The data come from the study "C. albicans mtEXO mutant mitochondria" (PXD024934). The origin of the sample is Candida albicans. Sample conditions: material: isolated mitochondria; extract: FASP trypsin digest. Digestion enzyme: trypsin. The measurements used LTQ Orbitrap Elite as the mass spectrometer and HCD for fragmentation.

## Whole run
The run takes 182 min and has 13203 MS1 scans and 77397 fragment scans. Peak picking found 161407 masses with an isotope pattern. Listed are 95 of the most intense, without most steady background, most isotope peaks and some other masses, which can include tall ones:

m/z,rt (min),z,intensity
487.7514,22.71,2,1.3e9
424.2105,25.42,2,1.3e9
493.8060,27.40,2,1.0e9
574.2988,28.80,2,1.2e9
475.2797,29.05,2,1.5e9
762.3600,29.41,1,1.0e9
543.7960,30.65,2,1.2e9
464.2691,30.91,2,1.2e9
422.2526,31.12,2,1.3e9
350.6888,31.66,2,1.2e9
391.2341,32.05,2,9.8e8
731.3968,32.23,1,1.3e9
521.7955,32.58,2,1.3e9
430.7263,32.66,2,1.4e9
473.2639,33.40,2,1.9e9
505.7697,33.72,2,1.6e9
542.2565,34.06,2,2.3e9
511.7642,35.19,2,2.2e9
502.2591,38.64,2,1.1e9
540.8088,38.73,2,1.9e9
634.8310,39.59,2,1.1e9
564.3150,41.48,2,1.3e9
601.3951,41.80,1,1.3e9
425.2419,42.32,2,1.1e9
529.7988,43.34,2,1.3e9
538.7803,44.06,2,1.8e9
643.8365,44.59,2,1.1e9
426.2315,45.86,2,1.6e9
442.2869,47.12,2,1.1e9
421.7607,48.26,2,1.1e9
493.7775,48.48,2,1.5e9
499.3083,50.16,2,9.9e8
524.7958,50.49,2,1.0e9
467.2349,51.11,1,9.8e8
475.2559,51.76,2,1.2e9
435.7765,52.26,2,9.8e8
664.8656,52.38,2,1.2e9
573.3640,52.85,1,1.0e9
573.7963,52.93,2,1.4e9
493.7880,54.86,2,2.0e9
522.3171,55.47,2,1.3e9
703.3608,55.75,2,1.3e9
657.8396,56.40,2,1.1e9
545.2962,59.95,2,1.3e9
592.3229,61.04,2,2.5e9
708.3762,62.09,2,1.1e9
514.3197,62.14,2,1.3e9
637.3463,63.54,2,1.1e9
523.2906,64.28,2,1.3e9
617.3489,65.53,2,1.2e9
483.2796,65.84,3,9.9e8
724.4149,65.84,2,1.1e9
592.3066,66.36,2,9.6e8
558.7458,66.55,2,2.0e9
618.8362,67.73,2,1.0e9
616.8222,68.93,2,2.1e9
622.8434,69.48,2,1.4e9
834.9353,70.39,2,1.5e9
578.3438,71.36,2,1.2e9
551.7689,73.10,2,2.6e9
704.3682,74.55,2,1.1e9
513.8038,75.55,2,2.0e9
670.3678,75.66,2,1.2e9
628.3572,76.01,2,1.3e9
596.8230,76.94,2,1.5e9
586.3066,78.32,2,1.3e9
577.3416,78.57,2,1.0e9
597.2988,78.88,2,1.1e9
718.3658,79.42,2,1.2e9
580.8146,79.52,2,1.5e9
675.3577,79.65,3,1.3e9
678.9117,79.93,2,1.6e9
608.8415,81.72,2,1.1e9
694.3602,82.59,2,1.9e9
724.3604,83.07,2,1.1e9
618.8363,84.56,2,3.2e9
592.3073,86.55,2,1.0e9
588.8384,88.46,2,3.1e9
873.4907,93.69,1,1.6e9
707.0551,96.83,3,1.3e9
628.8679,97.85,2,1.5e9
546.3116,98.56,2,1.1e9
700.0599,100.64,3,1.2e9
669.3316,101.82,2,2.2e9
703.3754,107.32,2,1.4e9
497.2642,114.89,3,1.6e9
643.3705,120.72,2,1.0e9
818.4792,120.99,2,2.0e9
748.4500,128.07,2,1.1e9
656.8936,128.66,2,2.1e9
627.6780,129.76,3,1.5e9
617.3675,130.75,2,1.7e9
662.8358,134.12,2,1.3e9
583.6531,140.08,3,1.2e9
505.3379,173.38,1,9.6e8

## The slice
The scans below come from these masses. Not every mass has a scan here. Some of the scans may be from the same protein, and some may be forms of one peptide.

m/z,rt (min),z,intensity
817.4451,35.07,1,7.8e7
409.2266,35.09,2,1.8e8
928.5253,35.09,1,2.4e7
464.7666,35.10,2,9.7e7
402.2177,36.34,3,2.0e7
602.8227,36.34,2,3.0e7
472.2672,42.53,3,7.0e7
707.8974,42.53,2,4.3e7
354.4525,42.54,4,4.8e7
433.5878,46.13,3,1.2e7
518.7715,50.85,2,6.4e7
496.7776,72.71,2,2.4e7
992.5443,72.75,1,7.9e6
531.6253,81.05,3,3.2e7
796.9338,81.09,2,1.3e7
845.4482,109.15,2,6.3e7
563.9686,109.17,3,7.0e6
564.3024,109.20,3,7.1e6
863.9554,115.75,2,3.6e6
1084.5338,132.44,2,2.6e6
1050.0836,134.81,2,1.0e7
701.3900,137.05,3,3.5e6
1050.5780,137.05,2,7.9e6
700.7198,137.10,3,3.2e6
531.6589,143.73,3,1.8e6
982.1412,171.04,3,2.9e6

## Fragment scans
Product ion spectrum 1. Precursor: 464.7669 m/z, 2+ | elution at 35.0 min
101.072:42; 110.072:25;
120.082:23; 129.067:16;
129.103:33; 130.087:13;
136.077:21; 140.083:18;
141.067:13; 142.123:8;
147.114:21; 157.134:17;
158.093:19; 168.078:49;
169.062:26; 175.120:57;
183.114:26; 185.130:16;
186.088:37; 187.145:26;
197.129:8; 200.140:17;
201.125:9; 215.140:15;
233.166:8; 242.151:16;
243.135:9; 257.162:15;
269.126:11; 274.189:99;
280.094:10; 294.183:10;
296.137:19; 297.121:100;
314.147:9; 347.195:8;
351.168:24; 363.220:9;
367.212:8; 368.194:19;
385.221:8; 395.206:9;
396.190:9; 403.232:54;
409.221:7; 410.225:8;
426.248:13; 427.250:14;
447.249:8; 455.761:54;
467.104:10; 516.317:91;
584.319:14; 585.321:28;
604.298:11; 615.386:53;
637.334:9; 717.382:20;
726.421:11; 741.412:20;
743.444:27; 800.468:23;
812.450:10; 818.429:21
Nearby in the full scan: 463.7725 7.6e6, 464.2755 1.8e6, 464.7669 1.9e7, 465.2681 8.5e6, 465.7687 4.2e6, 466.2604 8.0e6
Peaks accounted for: 175.120 = y1+ +R, 274.189 = y2+ +V, 403.232 = y3+ +E, 516.317 = y4+ +L, 615.386 = y5+ +V, 743.444 = y6+ +Q, 800.468 = y7+ +G, 186.088 = b2+ +QG, 314.147 = b3+ +Q, 257.162 = y2-NH3+, 385.221 = y3-H2O+, 726.421 = y6-NH3+, 363.220 = y6-H2O++, 168.078 = b2-H2O+, 169.062 = b2-NH3+, 296.137 = b3-H2O+, 297.121 = b3-NH3+, 395.206 = b4-H2O+, 396.190 = b4-NH3+, 637.334 = b6-H2O+, 101.072 = a1+, 158.093 = a2+, 455.761 = prec-H2O++, 215.140 = int LE-CO, 243.135 = int LE
Best hit: QGQVLEVR (confident, 99%)
Protein: V-type proton ATPase subunit B (VMA2, Q59PT0)

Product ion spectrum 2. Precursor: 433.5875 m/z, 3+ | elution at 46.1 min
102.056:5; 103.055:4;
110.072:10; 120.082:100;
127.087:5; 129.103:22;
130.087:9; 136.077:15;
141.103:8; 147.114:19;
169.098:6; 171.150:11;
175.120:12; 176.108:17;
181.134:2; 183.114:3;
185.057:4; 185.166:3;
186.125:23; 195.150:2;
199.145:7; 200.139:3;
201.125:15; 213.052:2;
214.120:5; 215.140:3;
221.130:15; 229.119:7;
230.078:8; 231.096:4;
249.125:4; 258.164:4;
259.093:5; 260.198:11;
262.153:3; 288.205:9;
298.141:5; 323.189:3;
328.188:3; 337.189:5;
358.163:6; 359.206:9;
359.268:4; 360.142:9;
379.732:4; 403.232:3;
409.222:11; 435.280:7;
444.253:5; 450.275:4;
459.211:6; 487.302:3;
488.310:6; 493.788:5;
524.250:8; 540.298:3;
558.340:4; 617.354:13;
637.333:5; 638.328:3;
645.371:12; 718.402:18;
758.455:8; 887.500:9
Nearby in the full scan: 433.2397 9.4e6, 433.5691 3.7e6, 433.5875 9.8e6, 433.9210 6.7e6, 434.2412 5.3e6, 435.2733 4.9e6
Peaks accounted for: 175.120 = y1+ +R, 262.153 = y2+ +S, 359.206 = y3+ +P, 487.302 = y4+ +K, 558.340 = y5+ +A, 645.371 = y6+ +S, 323.189 = y6++, 758.455 = y7+ +L, 379.732 = y7++, 887.500 = y8+ +E, 444.253 = y8++, 493.788 = y9++ +V, 214.120 = b2+ +NV, 186.125 = a2+, 102.056 = immonium E
Best hit: NVVVELSAKPSR (confident, 99%)
Protein: Acetolactate synthase regulatory subunit (ILV6, A0A1D8PLB7)
Probable second peptide in the scan: FTEEVIK, charge 2, m/z 433.24; its peaks: 147.114 = y1+, 249.125 = b2+, 260.198 = y2+, 359.268 = y3+, 488.310 = y4+, 617.354 = y5+, 718.402 = y6+

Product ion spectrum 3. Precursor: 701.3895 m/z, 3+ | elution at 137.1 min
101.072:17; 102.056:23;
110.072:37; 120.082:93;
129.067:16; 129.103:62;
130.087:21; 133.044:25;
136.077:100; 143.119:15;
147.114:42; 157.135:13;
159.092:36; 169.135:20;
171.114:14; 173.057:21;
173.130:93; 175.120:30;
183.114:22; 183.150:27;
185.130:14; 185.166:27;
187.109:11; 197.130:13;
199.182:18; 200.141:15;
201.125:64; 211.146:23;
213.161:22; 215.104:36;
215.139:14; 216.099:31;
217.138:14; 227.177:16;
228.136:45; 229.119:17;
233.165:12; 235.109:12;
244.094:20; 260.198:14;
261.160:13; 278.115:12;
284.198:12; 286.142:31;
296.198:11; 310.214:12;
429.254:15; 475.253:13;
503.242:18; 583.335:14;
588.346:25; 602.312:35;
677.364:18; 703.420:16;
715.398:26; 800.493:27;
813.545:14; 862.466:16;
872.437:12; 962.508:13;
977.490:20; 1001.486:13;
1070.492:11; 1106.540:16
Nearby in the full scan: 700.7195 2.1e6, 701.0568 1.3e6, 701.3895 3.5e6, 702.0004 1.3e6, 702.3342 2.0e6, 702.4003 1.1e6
Peaks accounted for: 147.114 = y1+ +K, 475.253 = y4+ +DNV, 800.493 = y7+ +VIL, 228.136 = b2+ +IN, 129.103 = y1-H2O+, 130.087 = y1-NH3+, 583.335 = y11-NH3++, 200.141 = a2+, 136.077 = immonium Y
Best hit: INYNTVGGVN(deam)GPLVILDNVK with an M+2 precursor (possible, 55%) or INYN(deam)TVGGVNGPLVILDNVK with an M+2 precursor (unlikely, 15%) or something unlisted (unlikely, 30%)
Protein: V-type proton ATPase subunit B (VMA2, Q59PT0), if the peptide is right

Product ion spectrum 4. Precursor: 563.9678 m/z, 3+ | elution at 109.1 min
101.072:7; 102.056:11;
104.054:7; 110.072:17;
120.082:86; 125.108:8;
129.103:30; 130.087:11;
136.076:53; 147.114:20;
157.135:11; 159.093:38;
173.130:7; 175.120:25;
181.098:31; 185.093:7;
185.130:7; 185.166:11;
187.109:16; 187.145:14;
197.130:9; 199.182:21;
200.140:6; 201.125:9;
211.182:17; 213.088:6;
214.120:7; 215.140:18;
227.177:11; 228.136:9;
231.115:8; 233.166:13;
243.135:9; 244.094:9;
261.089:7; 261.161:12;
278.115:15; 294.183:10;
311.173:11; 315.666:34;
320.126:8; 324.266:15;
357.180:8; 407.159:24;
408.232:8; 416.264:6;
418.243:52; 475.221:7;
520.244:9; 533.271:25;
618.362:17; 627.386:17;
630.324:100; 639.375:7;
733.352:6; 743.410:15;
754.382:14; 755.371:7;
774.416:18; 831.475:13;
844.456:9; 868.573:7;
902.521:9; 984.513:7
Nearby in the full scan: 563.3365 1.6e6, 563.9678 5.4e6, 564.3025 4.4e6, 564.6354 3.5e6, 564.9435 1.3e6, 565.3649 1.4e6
Peaks accounted for: 175.120 = y1+ +R, 418.243 = y4+ +GSV, 533.271 = y5+ +D, 630.324 = y6+ +P, 315.666 = y6++, 743.410 = y7+ +L, 844.456 = y8+ +T, 278.115 = b2+ +YN, 407.159 = b3+ +E, 520.244 = b4+ +I, 733.352 = b6+ +VN, 261.089 = b2-NH3+, 357.180 = int NEI, 102.056 = immonium E, 136.076 = immonium Y
Best hit: YNEIVNLTLPDGSVR (confident, 99%)
Protein: V-type proton ATPase subunit B (VMA2, Q59PT0)

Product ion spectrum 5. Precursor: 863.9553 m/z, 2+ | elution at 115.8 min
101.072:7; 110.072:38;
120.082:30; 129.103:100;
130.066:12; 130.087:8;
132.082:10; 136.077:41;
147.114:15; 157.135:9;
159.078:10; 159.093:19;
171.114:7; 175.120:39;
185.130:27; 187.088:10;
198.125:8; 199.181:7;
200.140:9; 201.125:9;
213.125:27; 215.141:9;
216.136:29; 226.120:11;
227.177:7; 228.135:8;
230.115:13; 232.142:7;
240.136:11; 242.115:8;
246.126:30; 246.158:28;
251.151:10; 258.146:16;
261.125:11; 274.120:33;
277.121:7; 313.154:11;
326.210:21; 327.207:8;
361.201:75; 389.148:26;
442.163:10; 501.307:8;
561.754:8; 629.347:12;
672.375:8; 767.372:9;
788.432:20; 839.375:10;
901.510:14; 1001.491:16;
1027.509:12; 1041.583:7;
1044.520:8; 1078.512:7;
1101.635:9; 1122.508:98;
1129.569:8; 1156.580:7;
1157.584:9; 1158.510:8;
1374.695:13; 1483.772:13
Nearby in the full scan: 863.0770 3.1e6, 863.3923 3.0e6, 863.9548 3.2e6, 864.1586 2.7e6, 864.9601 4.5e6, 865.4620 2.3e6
Peaks accounted for: 175.120 = y1+ +R, 767.372 = y6+, 1156.580 = y9+ +EFL, 185.130 = b2+ +LA, 157.135 = a2+, 101.072 = immonium Q, 120.082 = immonium F, 136.077 = immonium Y, 1157.584 = y9+ isotope
Best hit: LALTTAEFLAYQTER (probable, 90%)
Protein: V-type proton ATPase subunit B (VMA2, Q59PT0)

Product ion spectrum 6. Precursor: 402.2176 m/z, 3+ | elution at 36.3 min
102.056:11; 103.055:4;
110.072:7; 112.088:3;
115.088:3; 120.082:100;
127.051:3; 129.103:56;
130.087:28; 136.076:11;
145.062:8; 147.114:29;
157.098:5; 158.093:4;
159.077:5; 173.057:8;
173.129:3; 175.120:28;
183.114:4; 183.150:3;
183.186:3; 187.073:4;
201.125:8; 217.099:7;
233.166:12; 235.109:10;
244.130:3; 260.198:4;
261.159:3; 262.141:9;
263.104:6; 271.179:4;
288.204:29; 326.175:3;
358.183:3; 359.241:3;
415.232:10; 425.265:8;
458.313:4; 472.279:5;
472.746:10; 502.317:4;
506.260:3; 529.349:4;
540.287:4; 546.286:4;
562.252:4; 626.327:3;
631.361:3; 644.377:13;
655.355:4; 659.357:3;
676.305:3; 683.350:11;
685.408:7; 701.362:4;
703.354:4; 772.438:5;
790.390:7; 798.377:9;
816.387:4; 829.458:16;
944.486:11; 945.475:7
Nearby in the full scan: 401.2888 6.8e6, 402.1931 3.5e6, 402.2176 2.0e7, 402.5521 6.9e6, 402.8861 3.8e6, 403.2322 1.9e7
Peaks accounted for: 147.114 = y1+ +K, 262.141 = y2+ +D, 472.279 = y4+ +PI, 685.408 = y6+ +GR, 772.438 = y7+ +S, 829.458 = y8+ +G, 415.232 = y8++, 944.486 = y9+ +D, 472.746 = y9++, 546.286 = y10++ +F, 261.159 = b2+ +IF, 129.103 = y1-H2O+, 130.087 = y1-NH3+, 244.130 = y2-H2O+, 233.166 = a2+, 127.051 = int GS-H2O, 145.062 = int GS, 173.057 = int DG, 235.109 = int FD-CO, 263.104 = int FD, 326.175 = int PID, 358.183 = int GSGR, 112.088 = immonium R-NH3, 120.082 = immonium F
Best hit: IFDGSGRPIDK (confident, 99%)
Protein: V-type proton ATPase subunit B (VMA2, Q59PT0)

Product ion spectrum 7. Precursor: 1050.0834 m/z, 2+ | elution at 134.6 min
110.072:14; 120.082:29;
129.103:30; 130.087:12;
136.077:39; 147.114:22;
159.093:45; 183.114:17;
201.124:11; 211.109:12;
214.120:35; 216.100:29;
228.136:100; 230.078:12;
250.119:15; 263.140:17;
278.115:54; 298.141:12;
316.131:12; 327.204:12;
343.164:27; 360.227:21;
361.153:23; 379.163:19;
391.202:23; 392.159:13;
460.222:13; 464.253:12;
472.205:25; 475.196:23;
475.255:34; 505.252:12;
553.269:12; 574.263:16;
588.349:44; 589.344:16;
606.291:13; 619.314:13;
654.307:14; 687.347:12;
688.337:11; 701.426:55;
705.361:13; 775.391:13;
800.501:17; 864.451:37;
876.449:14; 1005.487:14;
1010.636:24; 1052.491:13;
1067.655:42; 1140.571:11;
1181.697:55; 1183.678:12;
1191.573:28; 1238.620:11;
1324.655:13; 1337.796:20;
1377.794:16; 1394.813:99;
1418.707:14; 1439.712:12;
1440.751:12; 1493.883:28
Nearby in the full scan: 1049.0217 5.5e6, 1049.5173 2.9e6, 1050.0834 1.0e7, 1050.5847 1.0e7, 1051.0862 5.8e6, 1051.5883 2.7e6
Peaks accounted for: 147.114 = y1+ +K, 360.227 = y3+ +NV, 475.255 = y4+ +D, 588.349 = y5+ +L, 701.426 = y6+ +I, 800.501 = y7+ +V, 1010.636 = y9+ +PL, 1067.655 = y10+ +G, 1181.697 = y11+ +N, 1337.796 = y13+ +GV, 1394.813 = y14+ +G, 1493.883 = y15+ +V, 228.136 = b2+ +IN, 391.202 = b3+ +Y, 505.252 = b4+ +N, 606.291 = b5+ +T, 705.361 = b6+ +V, 129.103 = y1-H2O+, 130.087 = y1-NH3+, 1377.794 = y14-NH3+, 211.109 = b2-NH3+, 687.347 = b6-H2O+, 688.337 = b6-NH3+, 183.114 = int TV-H2O, 201.124 = int TV, 214.120 = int VN, 216.100 = int NT, 230.078 = int DN, 250.119 = int NY-CO, 278.115 = int NY, 343.164 = int LDN, 361.153 = int YNT-H2O, 379.163 = int YNT, 392.159 = int NYN, 136.077 = immonium Y
Best hit: INYNTVGGVNGPLVILDNVK (confident, 99%)
Protein: V-type proton ATPase subunit B (VMA2, Q59PT0)

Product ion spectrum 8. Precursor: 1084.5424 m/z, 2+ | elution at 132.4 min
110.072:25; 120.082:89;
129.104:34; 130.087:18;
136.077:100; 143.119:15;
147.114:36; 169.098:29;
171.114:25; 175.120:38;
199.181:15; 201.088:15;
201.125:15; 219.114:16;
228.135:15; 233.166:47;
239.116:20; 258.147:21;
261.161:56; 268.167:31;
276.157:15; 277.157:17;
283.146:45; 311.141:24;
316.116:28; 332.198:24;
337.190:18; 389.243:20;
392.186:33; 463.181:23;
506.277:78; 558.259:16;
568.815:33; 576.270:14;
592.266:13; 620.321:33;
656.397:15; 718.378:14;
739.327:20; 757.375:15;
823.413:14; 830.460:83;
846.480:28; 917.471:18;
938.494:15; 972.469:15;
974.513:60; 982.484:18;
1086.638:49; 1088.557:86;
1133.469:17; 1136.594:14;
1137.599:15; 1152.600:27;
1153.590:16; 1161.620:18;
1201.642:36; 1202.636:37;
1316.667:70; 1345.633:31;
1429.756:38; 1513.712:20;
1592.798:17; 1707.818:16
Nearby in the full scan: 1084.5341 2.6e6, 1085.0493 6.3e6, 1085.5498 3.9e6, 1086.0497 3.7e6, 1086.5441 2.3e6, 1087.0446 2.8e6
Peaks accounted for: 175.120 = y1+ +R, 506.277 = y4+ +PYA, 620.321 = y5+ +N, 830.460 = y7+ +PI, 974.513 = y9+ +GS, 1088.557 = y10+ +N, 1201.642 = y11+ +I, 1316.667 = y12+ +D, 1429.756 = y13+ +L, 1592.798 = y14+ +Y, 1707.818 = y15+ +D, 261.161 = b2+ +IF, 332.198 = b3+ +A, 576.270 = b5+ +ED, 739.327 = b6+ +Y, 558.259 = b5-H2O+, 233.166 = a2+, 201.088 = int AE, 219.114 = int FA, 228.135 = int IN, 277.157 = int YL, 316.116 = int AED, 392.186 = int DYL, 120.082 = immonium F, 136.077 = immonium Y, 1202.636 = y11+ isotope
Best hit: IFAEDYLDINGSPINPYAR (confident, 99%)
Protein: V-type proton ATPase subunit B (VMA2, Q59PT0)

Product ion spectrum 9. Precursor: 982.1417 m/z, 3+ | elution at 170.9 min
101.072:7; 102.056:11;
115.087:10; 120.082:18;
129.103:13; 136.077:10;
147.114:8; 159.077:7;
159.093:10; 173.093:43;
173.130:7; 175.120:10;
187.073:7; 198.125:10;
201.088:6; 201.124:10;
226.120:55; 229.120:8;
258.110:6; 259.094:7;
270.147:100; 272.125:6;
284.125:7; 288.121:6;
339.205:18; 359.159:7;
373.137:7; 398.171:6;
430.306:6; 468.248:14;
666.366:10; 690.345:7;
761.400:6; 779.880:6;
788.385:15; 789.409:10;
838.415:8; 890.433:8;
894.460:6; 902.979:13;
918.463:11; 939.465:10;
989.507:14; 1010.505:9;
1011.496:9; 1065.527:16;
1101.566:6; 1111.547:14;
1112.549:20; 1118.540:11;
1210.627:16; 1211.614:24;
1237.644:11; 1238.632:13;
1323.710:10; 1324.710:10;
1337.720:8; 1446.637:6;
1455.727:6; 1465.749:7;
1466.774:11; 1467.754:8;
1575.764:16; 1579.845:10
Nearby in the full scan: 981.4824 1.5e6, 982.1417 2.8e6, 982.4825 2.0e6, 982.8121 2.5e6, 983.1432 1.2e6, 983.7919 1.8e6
Peaks accounted for: 173.093 = y2+ +PG, 270.147 = y3+ +P, 761.400 = b7+, 890.433 = b8+ +E, 989.507 = b9+ +V, 1118.540 = b10+ +E, 1446.637 = b13-NH3+, 258.110 = int DAA, 339.205 = int QLP, 373.137 = int DAAD, 101.072 = immonium Q, 102.056 = immonium E, 120.082 = immonium F
Best hit: TPLNSFTEVEEESIDAADIVDASQLPPG (possible, 60%) or something unlisted (possible, 40%)
Protein: Acetolactate synthase regulatory subunit (ILV6, A0A1D8PLB7), if the peptide is right

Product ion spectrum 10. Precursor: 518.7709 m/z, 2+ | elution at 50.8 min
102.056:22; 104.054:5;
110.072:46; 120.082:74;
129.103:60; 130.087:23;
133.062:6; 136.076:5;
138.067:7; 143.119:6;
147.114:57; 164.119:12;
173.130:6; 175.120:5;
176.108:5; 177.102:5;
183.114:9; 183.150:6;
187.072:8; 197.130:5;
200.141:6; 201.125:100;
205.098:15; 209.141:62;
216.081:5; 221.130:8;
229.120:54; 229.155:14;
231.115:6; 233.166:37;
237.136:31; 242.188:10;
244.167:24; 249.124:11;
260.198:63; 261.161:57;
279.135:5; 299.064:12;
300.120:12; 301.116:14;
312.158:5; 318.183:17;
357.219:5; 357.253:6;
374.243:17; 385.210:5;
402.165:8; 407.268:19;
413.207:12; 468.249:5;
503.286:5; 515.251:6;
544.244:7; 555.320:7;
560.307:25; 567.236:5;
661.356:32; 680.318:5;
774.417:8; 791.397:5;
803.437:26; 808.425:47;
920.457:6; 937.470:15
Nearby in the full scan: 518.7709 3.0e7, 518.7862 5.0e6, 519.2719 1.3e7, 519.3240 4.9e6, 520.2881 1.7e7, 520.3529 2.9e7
Peaks accounted for: 147.114 = y1+ +K, 260.198 = y2+ +L, 374.243 = y3+ +N, 503.286 = y4+ +E, 560.307 = y5+ +G, 661.356 = y6+ +T, 808.425 = y7+ +F, 937.470 = y8+ +E, 229.120 = b2+ +VE, 129.103 = y1-H2O+, 130.087 = y1-NH3+, 242.188 = y2-H2O+, 357.219 = y3-NH3+, 791.397 = y7-NH3+, 201.125 = a2+, 187.072 = int GE, 221.130 = int FT-CO, 231.115 = int FT-H2O, 249.124 = int FT, 301.116 = int GEN, 402.165 = int TGEN, 102.056 = immonium E, 120.082 = immonium F
Best hit: VEFTGENLK (confident, 99%)
Protein: V-type proton ATPase subunit B (VMA2, Q59PT0)

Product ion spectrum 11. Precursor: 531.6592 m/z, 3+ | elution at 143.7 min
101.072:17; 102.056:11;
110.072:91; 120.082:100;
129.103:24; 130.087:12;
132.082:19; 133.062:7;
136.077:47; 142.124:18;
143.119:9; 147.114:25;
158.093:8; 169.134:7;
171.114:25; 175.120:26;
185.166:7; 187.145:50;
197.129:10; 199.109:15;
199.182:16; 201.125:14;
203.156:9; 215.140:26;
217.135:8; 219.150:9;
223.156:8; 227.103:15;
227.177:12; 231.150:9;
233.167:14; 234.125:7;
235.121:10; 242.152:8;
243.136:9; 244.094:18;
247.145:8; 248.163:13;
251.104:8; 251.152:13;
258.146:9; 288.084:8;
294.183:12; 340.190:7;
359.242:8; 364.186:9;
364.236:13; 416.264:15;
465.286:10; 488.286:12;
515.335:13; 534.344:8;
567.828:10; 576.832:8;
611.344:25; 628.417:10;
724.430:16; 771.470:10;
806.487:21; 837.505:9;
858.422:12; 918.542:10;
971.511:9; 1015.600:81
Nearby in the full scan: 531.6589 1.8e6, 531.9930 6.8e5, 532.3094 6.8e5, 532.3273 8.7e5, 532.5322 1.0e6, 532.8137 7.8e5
Peaks accounted for: 175.120 = y1+ +R, 359.242 = y3+ +LA, 488.286 = y4+ +E, 771.470 = y7+ +GIL, 918.542 = y8+ +F, 1015.600 = y9+ +P, 576.832 = y10++ +H, 215.140 = b2+ +IT, 158.093 = y1-NH3+, 567.828 = y10-H2O++, 197.129 = b2-H2O+, 187.145 = a2+, 143.119 = int GI-CO, 171.114 = int GI, 199.182 = int LL-CO, 223.156 = int LH-CO, 227.177 = int LL, 235.121 = int HP, 243.136 = int LE, 251.152 = int LH, 364.236 = int LLH, 465.286 = int TLLH, 102.056 = immonium E, 110.072 = immonium H, 120.082 = immonium F
Best hit: ITLLHPFGILELAR (confident, 99%)
Protein: Acetolactate synthase regulatory subunit (ILV6, A0A1D8PLB7)

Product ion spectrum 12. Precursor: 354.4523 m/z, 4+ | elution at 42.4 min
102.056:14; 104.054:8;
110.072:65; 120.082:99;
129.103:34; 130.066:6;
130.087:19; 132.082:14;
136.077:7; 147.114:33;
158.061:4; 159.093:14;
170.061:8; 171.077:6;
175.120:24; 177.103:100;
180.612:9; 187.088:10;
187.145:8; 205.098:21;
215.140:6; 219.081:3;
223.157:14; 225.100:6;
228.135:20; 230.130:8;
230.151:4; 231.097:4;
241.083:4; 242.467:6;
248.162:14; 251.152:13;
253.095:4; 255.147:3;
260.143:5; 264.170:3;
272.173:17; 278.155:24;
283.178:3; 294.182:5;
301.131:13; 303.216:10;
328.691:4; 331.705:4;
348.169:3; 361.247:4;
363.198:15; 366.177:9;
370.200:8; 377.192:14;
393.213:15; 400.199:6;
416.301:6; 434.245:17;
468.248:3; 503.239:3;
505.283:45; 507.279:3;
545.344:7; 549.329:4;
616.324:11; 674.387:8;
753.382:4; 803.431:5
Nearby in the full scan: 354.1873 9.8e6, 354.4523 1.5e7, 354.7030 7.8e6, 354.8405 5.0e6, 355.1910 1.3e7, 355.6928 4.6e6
Peaks accounted for: 147.114 = y1+ +K, 248.162 = y2+ +T, 361.247 = y3+ +L, 549.329 = y5+ +ST, 251.152 = b2+ +HI, 616.324 = b5+ +HLD, 753.382 = b6+ +H, 377.192 = b6++, 129.103 = y1-H2O+, 130.087 = y1-NH3+, 230.151 = y2-H2O+, 370.200 = b3-H2O+, 468.248 = b8-H2O++, 223.157 = a2+, 366.177 = int HLD, 503.239 = int HLDH, 110.072 = immonium H
Best hit: HIHLDHISTLTK (confident, 99%)
Protein: Acetolactate synthase regulatory subunit (ILV6, A0A1D8PLB7)
Probable second peptide in the scan: AWEEELKR, charge 3, m/z 354.19; its peaks: 175.120 = y1+, 303.216 = y2+, 416.301 = y3+, 545.344 = y4+, 674.387 = y5+, 803.431 = y6+

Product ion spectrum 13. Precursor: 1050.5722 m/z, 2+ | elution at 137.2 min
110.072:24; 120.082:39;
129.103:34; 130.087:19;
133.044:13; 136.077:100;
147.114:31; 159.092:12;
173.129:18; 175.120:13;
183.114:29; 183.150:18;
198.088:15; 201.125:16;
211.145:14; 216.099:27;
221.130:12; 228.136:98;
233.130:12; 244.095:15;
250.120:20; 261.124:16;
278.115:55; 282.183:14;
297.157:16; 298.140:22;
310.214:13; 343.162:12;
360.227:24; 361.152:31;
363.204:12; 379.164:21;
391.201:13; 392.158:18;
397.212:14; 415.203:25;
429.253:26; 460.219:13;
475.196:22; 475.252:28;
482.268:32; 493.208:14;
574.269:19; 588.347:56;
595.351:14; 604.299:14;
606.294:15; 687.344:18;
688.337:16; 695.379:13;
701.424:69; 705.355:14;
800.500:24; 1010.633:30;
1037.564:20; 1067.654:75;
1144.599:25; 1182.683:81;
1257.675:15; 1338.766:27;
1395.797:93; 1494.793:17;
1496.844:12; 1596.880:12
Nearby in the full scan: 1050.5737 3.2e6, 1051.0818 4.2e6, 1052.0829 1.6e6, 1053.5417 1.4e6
Compared with scan 7, the neutral mass is about 0.98 Da heavier. Recurring here: scan 7's b6+, y1+, y3+, y4+, y6+, y7+, y9+ and y10+. Moved by the same mass: scan 7's y11+ to 1182.683, y13+ to 1338.766, y14+ to 1395.797.
Peaks accounted for: 147.114 = y1+ +K, 360.227 = y3+ +NV, 475.252 = y4+ +D, 701.424 = y6+ +IL, 800.500 = y7+ +V, 1010.633 = y9+ +PL, 1067.654 = y10+ +G, 1182.683 = y11+ +N(deam), 1338.766 = y13+ +GV, 1395.797 = y14+ +G, 228.136 = b2+ +IN, 391.201 = b3+ +Y, 606.294 = b5+ +NT, 705.355 = b6+ +V, 129.103 = y1-H2O+, 130.087 = y1-NH3+, 688.337 = b6-NH3+, 363.204 = a3+, 173.129 = int TV-CO, 183.114 = int TV-H2O, 183.150 = int PL-CO, 198.088 = int NT-H2O, 201.125 = int TV, 211.145 = int PL, 216.099 = int NT, 250.120 = int NY-CO, 278.115 = int NY, 310.214 = int PLV, 343.162 = int LDN, 361.152 = int YNT-H2O, 379.164 = int YNT, 392.158 = int NYN, 493.208 = int NYNT, 136.077 = immonium Y
Best hit: INYNTVGGVN(deam)GPLVILDNVK (confident, 99%)
Protein: V-type proton ATPase subunit B (VMA2, Q59PT0)

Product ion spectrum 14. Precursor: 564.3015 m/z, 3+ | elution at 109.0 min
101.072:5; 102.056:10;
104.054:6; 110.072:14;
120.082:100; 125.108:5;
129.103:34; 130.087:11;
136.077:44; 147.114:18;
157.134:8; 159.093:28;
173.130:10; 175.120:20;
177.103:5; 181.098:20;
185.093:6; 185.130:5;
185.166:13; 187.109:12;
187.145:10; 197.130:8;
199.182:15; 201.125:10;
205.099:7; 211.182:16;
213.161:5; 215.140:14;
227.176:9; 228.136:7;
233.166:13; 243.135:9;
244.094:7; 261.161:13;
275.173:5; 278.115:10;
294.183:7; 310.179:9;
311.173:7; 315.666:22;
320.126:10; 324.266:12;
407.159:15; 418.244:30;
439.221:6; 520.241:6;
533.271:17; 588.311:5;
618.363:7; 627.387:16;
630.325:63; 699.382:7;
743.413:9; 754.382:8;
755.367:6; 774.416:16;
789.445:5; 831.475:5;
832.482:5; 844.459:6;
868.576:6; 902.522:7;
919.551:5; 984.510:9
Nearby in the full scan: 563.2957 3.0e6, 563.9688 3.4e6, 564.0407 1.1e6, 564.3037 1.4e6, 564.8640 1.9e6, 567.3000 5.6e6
Peaks accounted for: 175.120 = y1+ +R, 418.244 = y4+ +GSV, 533.271 = y5+ +D, 630.325 = y6+ +P, 315.666 = y6++, 743.413 = y7+ +L, 844.459 = y8+ +T, 278.115 = b2+ +YN, 407.159 = b3+ +E, 520.241 = b4+ +I, 102.056 = immonium E, 136.077 = immonium Y
Best hit: YNEIVNLTLPDGSVR with an M+1 precursor (confident, 98%)
Protein: V-type proton ATPase subunit B (VMA2, Q59PT0)

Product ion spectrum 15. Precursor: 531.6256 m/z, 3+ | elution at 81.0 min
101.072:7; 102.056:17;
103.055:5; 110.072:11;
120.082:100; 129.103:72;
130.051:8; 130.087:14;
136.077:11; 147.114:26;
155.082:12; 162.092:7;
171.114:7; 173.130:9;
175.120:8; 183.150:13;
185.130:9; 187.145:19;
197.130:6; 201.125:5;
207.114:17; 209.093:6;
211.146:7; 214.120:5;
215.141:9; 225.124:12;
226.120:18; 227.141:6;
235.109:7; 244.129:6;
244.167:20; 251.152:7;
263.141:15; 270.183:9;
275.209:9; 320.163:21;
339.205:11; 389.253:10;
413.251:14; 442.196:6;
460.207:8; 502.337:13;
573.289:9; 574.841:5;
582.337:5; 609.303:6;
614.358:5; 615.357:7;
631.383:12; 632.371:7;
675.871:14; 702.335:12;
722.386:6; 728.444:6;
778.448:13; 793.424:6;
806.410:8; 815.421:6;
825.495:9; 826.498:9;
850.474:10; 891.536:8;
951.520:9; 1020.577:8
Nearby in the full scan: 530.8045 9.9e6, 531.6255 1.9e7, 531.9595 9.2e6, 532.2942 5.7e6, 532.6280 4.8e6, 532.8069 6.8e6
Peaks accounted for: 147.114 = y1+ +K, 275.209 = y2+ +K, 389.253 = y3+ +N, 502.337 = y4+ +L, 631.383 = y5+ +E, 778.448 = y6+ +F, 891.536 = y7+ +L, 1020.577 = y8+ +E, 574.841 = y9++ +K, 675.871 = y11++ +SD, 130.051 = b1+ +(ac)-S, 573.289 = b5+, 702.335 = b6+ +E, 815.421 = b7+ +L, 129.103 = y1-H2O+, 130.087 = y1-NH3+, 614.358 = y5-NH3+, 225.124 = b2-H2O+, 102.056 = a1+, 215.141 = a2+, 460.207 = int SDKE, 120.082 = immonium F
Best hit: (ac)-SLSDKELFELNKK (confident, 99%)
Protein: V-type proton ATPase subunit B (VMA2, Q59PT0)

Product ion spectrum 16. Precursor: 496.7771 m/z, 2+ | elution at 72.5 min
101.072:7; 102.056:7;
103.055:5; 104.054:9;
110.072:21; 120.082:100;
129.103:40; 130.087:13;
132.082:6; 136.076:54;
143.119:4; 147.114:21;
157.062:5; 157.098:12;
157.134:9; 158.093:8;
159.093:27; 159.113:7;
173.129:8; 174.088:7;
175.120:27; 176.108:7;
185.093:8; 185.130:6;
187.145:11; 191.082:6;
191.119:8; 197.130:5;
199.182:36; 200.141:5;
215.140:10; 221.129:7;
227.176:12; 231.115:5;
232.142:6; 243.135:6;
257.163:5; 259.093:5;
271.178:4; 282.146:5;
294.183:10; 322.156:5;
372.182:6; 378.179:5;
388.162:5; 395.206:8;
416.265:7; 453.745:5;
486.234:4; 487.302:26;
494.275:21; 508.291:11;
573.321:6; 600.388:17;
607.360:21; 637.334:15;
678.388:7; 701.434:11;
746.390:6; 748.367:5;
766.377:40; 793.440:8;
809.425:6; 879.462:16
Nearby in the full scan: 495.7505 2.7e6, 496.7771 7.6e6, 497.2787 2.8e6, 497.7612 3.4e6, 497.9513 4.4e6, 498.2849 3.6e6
Peaks accounted for: 175.120 = y1+ +R, 232.142 = y2+ +G, 395.206 = y3+ +Y, 508.291 = y4+ +L, 637.334 = y5+ +E, 766.377 = y6+ +E, 879.462 = y7+ +L, 227.176 = b2+ +IL, 158.093 = y1-NH3+, 378.179 = y3-NH3+, 748.367 = y6-H2O+, 199.182 = a2+, 102.056 = immonium E, 136.076 = immonium Y
Best hit: ILEELYGR (confident, 99%)
Protein: V-type proton ATPase subunit B (VMA2, Q59PT0)

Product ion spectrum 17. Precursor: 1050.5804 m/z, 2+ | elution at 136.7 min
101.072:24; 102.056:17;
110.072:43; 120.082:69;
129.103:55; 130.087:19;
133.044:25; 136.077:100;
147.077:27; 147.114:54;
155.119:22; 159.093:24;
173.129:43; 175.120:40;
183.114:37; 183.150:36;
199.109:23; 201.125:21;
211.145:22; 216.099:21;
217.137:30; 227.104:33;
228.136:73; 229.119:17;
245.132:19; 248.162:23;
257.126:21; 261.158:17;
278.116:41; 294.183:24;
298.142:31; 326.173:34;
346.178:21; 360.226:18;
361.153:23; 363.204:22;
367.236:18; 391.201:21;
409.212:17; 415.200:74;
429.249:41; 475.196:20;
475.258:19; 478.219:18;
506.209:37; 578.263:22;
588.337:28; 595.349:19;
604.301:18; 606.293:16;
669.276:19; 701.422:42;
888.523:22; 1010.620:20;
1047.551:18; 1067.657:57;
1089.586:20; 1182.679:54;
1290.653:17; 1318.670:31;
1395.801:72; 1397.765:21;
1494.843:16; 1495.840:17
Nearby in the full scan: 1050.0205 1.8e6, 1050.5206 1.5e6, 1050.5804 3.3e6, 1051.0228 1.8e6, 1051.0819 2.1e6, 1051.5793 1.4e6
The same precursor as scan 13. Shared peaks include that scan's y1+, y3+, y4+, y6+, y9+, y10+, y11+ and y14+.
Peaks accounted for: 147.114 = y1+ +K, 360.226 = y3+ +NV, 475.258 = y4+ +D, 588.337 = y5+ +L, 701.422 = y6+ +I, 1010.620 = y9+ +PLV, 1067.657 = y10+ +G, 1182.679 = y11+ +N(deam), 1395.801 = y14+ +GGV, 1494.843 = y15+ +V, 228.136 = b2+ +IN, 391.201 = b3+ +Y, 606.293 = b5+ +NT, 129.103 = y1-H2O+, 130.087 = y1-NH3+, 363.204 = a3+, 367.236 = int GPLV, 136.077 = immonium Y, 1495.840 = y15+ isotope
Best hit: INYNTVGGVN(deam)GPLVILDNVK (confident, 99%)
Protein: V-type proton ATPase subunit B (VMA2, Q59PT0)

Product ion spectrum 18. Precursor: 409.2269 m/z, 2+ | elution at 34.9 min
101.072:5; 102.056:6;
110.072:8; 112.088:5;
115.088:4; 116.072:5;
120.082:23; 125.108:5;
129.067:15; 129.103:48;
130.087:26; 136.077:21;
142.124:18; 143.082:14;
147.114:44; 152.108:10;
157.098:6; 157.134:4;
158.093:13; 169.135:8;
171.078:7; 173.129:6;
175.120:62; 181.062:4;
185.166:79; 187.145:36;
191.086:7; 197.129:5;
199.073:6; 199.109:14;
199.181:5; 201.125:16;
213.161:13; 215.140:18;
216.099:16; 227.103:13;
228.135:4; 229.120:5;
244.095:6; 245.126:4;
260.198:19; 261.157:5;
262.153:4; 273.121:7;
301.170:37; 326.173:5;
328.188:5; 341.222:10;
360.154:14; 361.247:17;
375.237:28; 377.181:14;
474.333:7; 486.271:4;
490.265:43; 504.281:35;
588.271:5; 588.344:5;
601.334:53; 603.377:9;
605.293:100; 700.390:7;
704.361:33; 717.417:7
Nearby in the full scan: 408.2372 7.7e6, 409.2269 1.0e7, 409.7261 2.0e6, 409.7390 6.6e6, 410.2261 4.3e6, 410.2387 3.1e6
Peaks accounted for: 175.120 = y1+ +R, 377.181 = y3+ +SD, 490.265 = y4+ +I, 605.293 = y5+ +D, 704.361 = y6+ +V, 213.161 = b2+ +IV, 328.188 = b3+ +D, 158.093 = y1-NH3+, 273.121 = y2-NH3+, 360.154 = y3-NH3+, 588.271 = y5-NH3+, 185.166 = a2+, 112.088 = immonium R-NH3
Best hit: IVDISDR (confident, 99%)
Protein: Acetolactate synthase regulatory subunit (ILV6, A0A1D8PLB7)
Probable second peptide in the scan: TNELTLK, charge 2, m/z 409.74; its peaks: 147.114 = y1+, 216.099 = b2+, 260.198 = y2+, 361.247 = y3+, 474.333 = y4+, 603.377 = y5+, 717.417 = y6+

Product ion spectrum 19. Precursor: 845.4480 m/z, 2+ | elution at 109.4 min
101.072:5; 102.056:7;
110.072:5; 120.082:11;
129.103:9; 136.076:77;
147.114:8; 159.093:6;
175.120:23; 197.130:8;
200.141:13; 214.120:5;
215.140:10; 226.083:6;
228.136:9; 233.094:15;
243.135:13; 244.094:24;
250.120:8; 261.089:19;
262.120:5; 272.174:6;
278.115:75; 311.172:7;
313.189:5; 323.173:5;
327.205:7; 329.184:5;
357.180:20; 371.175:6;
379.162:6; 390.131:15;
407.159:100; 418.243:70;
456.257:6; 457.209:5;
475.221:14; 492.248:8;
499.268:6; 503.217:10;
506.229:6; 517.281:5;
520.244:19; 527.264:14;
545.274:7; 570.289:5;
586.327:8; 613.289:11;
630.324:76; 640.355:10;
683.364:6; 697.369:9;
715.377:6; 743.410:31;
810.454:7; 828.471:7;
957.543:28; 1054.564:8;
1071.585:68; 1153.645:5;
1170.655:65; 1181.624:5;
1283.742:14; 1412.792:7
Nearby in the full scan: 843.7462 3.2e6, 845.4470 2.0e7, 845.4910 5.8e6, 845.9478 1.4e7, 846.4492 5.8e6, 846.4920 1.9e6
The same neutral mass as scan 4, at another charge and at about the same time. The peaks in common include that scan's b2+, b3+, b4+, y1+, y4+, y6+ and y7+.
Peaks accounted for: 175.120 = y1+ +R, 418.243 = y4+ +GSV, 630.324 = y6+ +PD, 743.410 = y7+ +L, 957.543 = y9+ +LT, 1071.585 = y10+ +N, 1170.655 = y11+ +V, 1283.742 = y12+ +I, 1412.792 = y13+ +E, 278.115 = b2+ +YN, 407.159 = b3+ +E, 520.244 = b4+ +I, 1054.564 = y10-NH3+, 261.089 = b2-NH3+, 390.131 = b3-NH3+, 503.217 = b4-NH3+, 250.120 = a2+, 379.162 = a3+, 492.248 = a4+, 197.130 = int LT-H2O, 200.141 = int NL-CO, 214.120 = int VN, 215.140 = int LT, 226.083 = int NE-H2O, 228.136 = int NL, 243.135 = int EI, 244.094 = int NE, 311.172 = int NLT-H2O, 327.205 = int IVN, 329.184 = int NLT, 357.180 = int NEI, 102.056 = immonium E, 136.076 = immonium Y
Best hit: YNEIVNLTLPDGSVR (confident, 99%)
Protein: V-type proton ATPase subunit B (VMA2, Q59PT0)

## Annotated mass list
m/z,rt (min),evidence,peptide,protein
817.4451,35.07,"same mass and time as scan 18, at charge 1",IVDISDR,ILV6
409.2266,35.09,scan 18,IVDISDR,ILV6
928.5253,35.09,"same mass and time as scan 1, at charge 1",QGQVLEVR,VMA2
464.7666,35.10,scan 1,QGQVLEVR,VMA2
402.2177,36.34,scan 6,IFDGSGRPIDK,VMA2
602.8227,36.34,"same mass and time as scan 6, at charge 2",IFDGSGRPIDK,VMA2
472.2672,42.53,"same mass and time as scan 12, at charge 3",HIHLDHISTLTK,ILV6
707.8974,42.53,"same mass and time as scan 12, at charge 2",HIHLDHISTLTK,ILV6
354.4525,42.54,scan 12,HIHLDHISTLTK,ILV6
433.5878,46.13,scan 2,NVVVELSAKPSR,ILV6
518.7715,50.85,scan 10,VEFTGENLK,VMA2
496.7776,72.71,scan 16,ILEELYGR,VMA2
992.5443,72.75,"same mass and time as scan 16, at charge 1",ILEELYGR,VMA2
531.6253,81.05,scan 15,(ac)-SLSDKELFELNKK,VMA2
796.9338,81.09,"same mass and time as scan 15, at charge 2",(ac)-SLSDKELFELNKK,VMA2
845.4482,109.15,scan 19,YNEIVNLTLPDGSVR,VMA2
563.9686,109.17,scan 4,YNEIVNLTLPDGSVR,VMA2
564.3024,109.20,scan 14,YNEIVNLTLPDGSVR with an M+1 precursor,VMA2
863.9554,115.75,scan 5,LALTTAEFLAYQTER,VMA2
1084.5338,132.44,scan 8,IFAEDYLDINGSPINPYAR,VMA2
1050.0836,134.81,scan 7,INYNTVGGVNGPLVILDNVK,VMA2
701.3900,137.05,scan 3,INYNTVGGVN(deam)GPLVILDNVK with an M+2 precursor (uncertain),"VMA2, if the peptide is right"
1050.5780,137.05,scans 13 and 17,INYNTVGGVN(deam)GPLVILDNVK,VMA2
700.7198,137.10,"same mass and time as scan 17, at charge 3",INYNTVGGVN(deam)GPLVILDNVK,VMA2
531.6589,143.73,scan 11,ITLLHPFGILELAR,ILV6
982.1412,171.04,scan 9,TPLNSFTEVEEESIDAADIVDASQLPPG (uncertain),"ILV6, if the peptide is right"

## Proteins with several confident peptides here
- Scans 1, 4, 5, 6, 7, 8, 10, 13, 14, 15, 16, 17 and 19: 9 peptides of V-type proton ATPase subunit B (VMA2, Q59PT0). These scans cover residues 2-14, 26-45, 49-71, 93-101, 112-122, 126-144, 258-272 and 480-487 of its 512 residues. Scan 3 may belong here too.
- Scans 2, 11, 12 and 18: 4 peptides of Acetolactate synthase regulatory subunit (ILV6, A0A1D8PLB7). These scans cover residues 213-224, 230-248 and 253-266 of its 302 residues. Scan 9 may belong here too.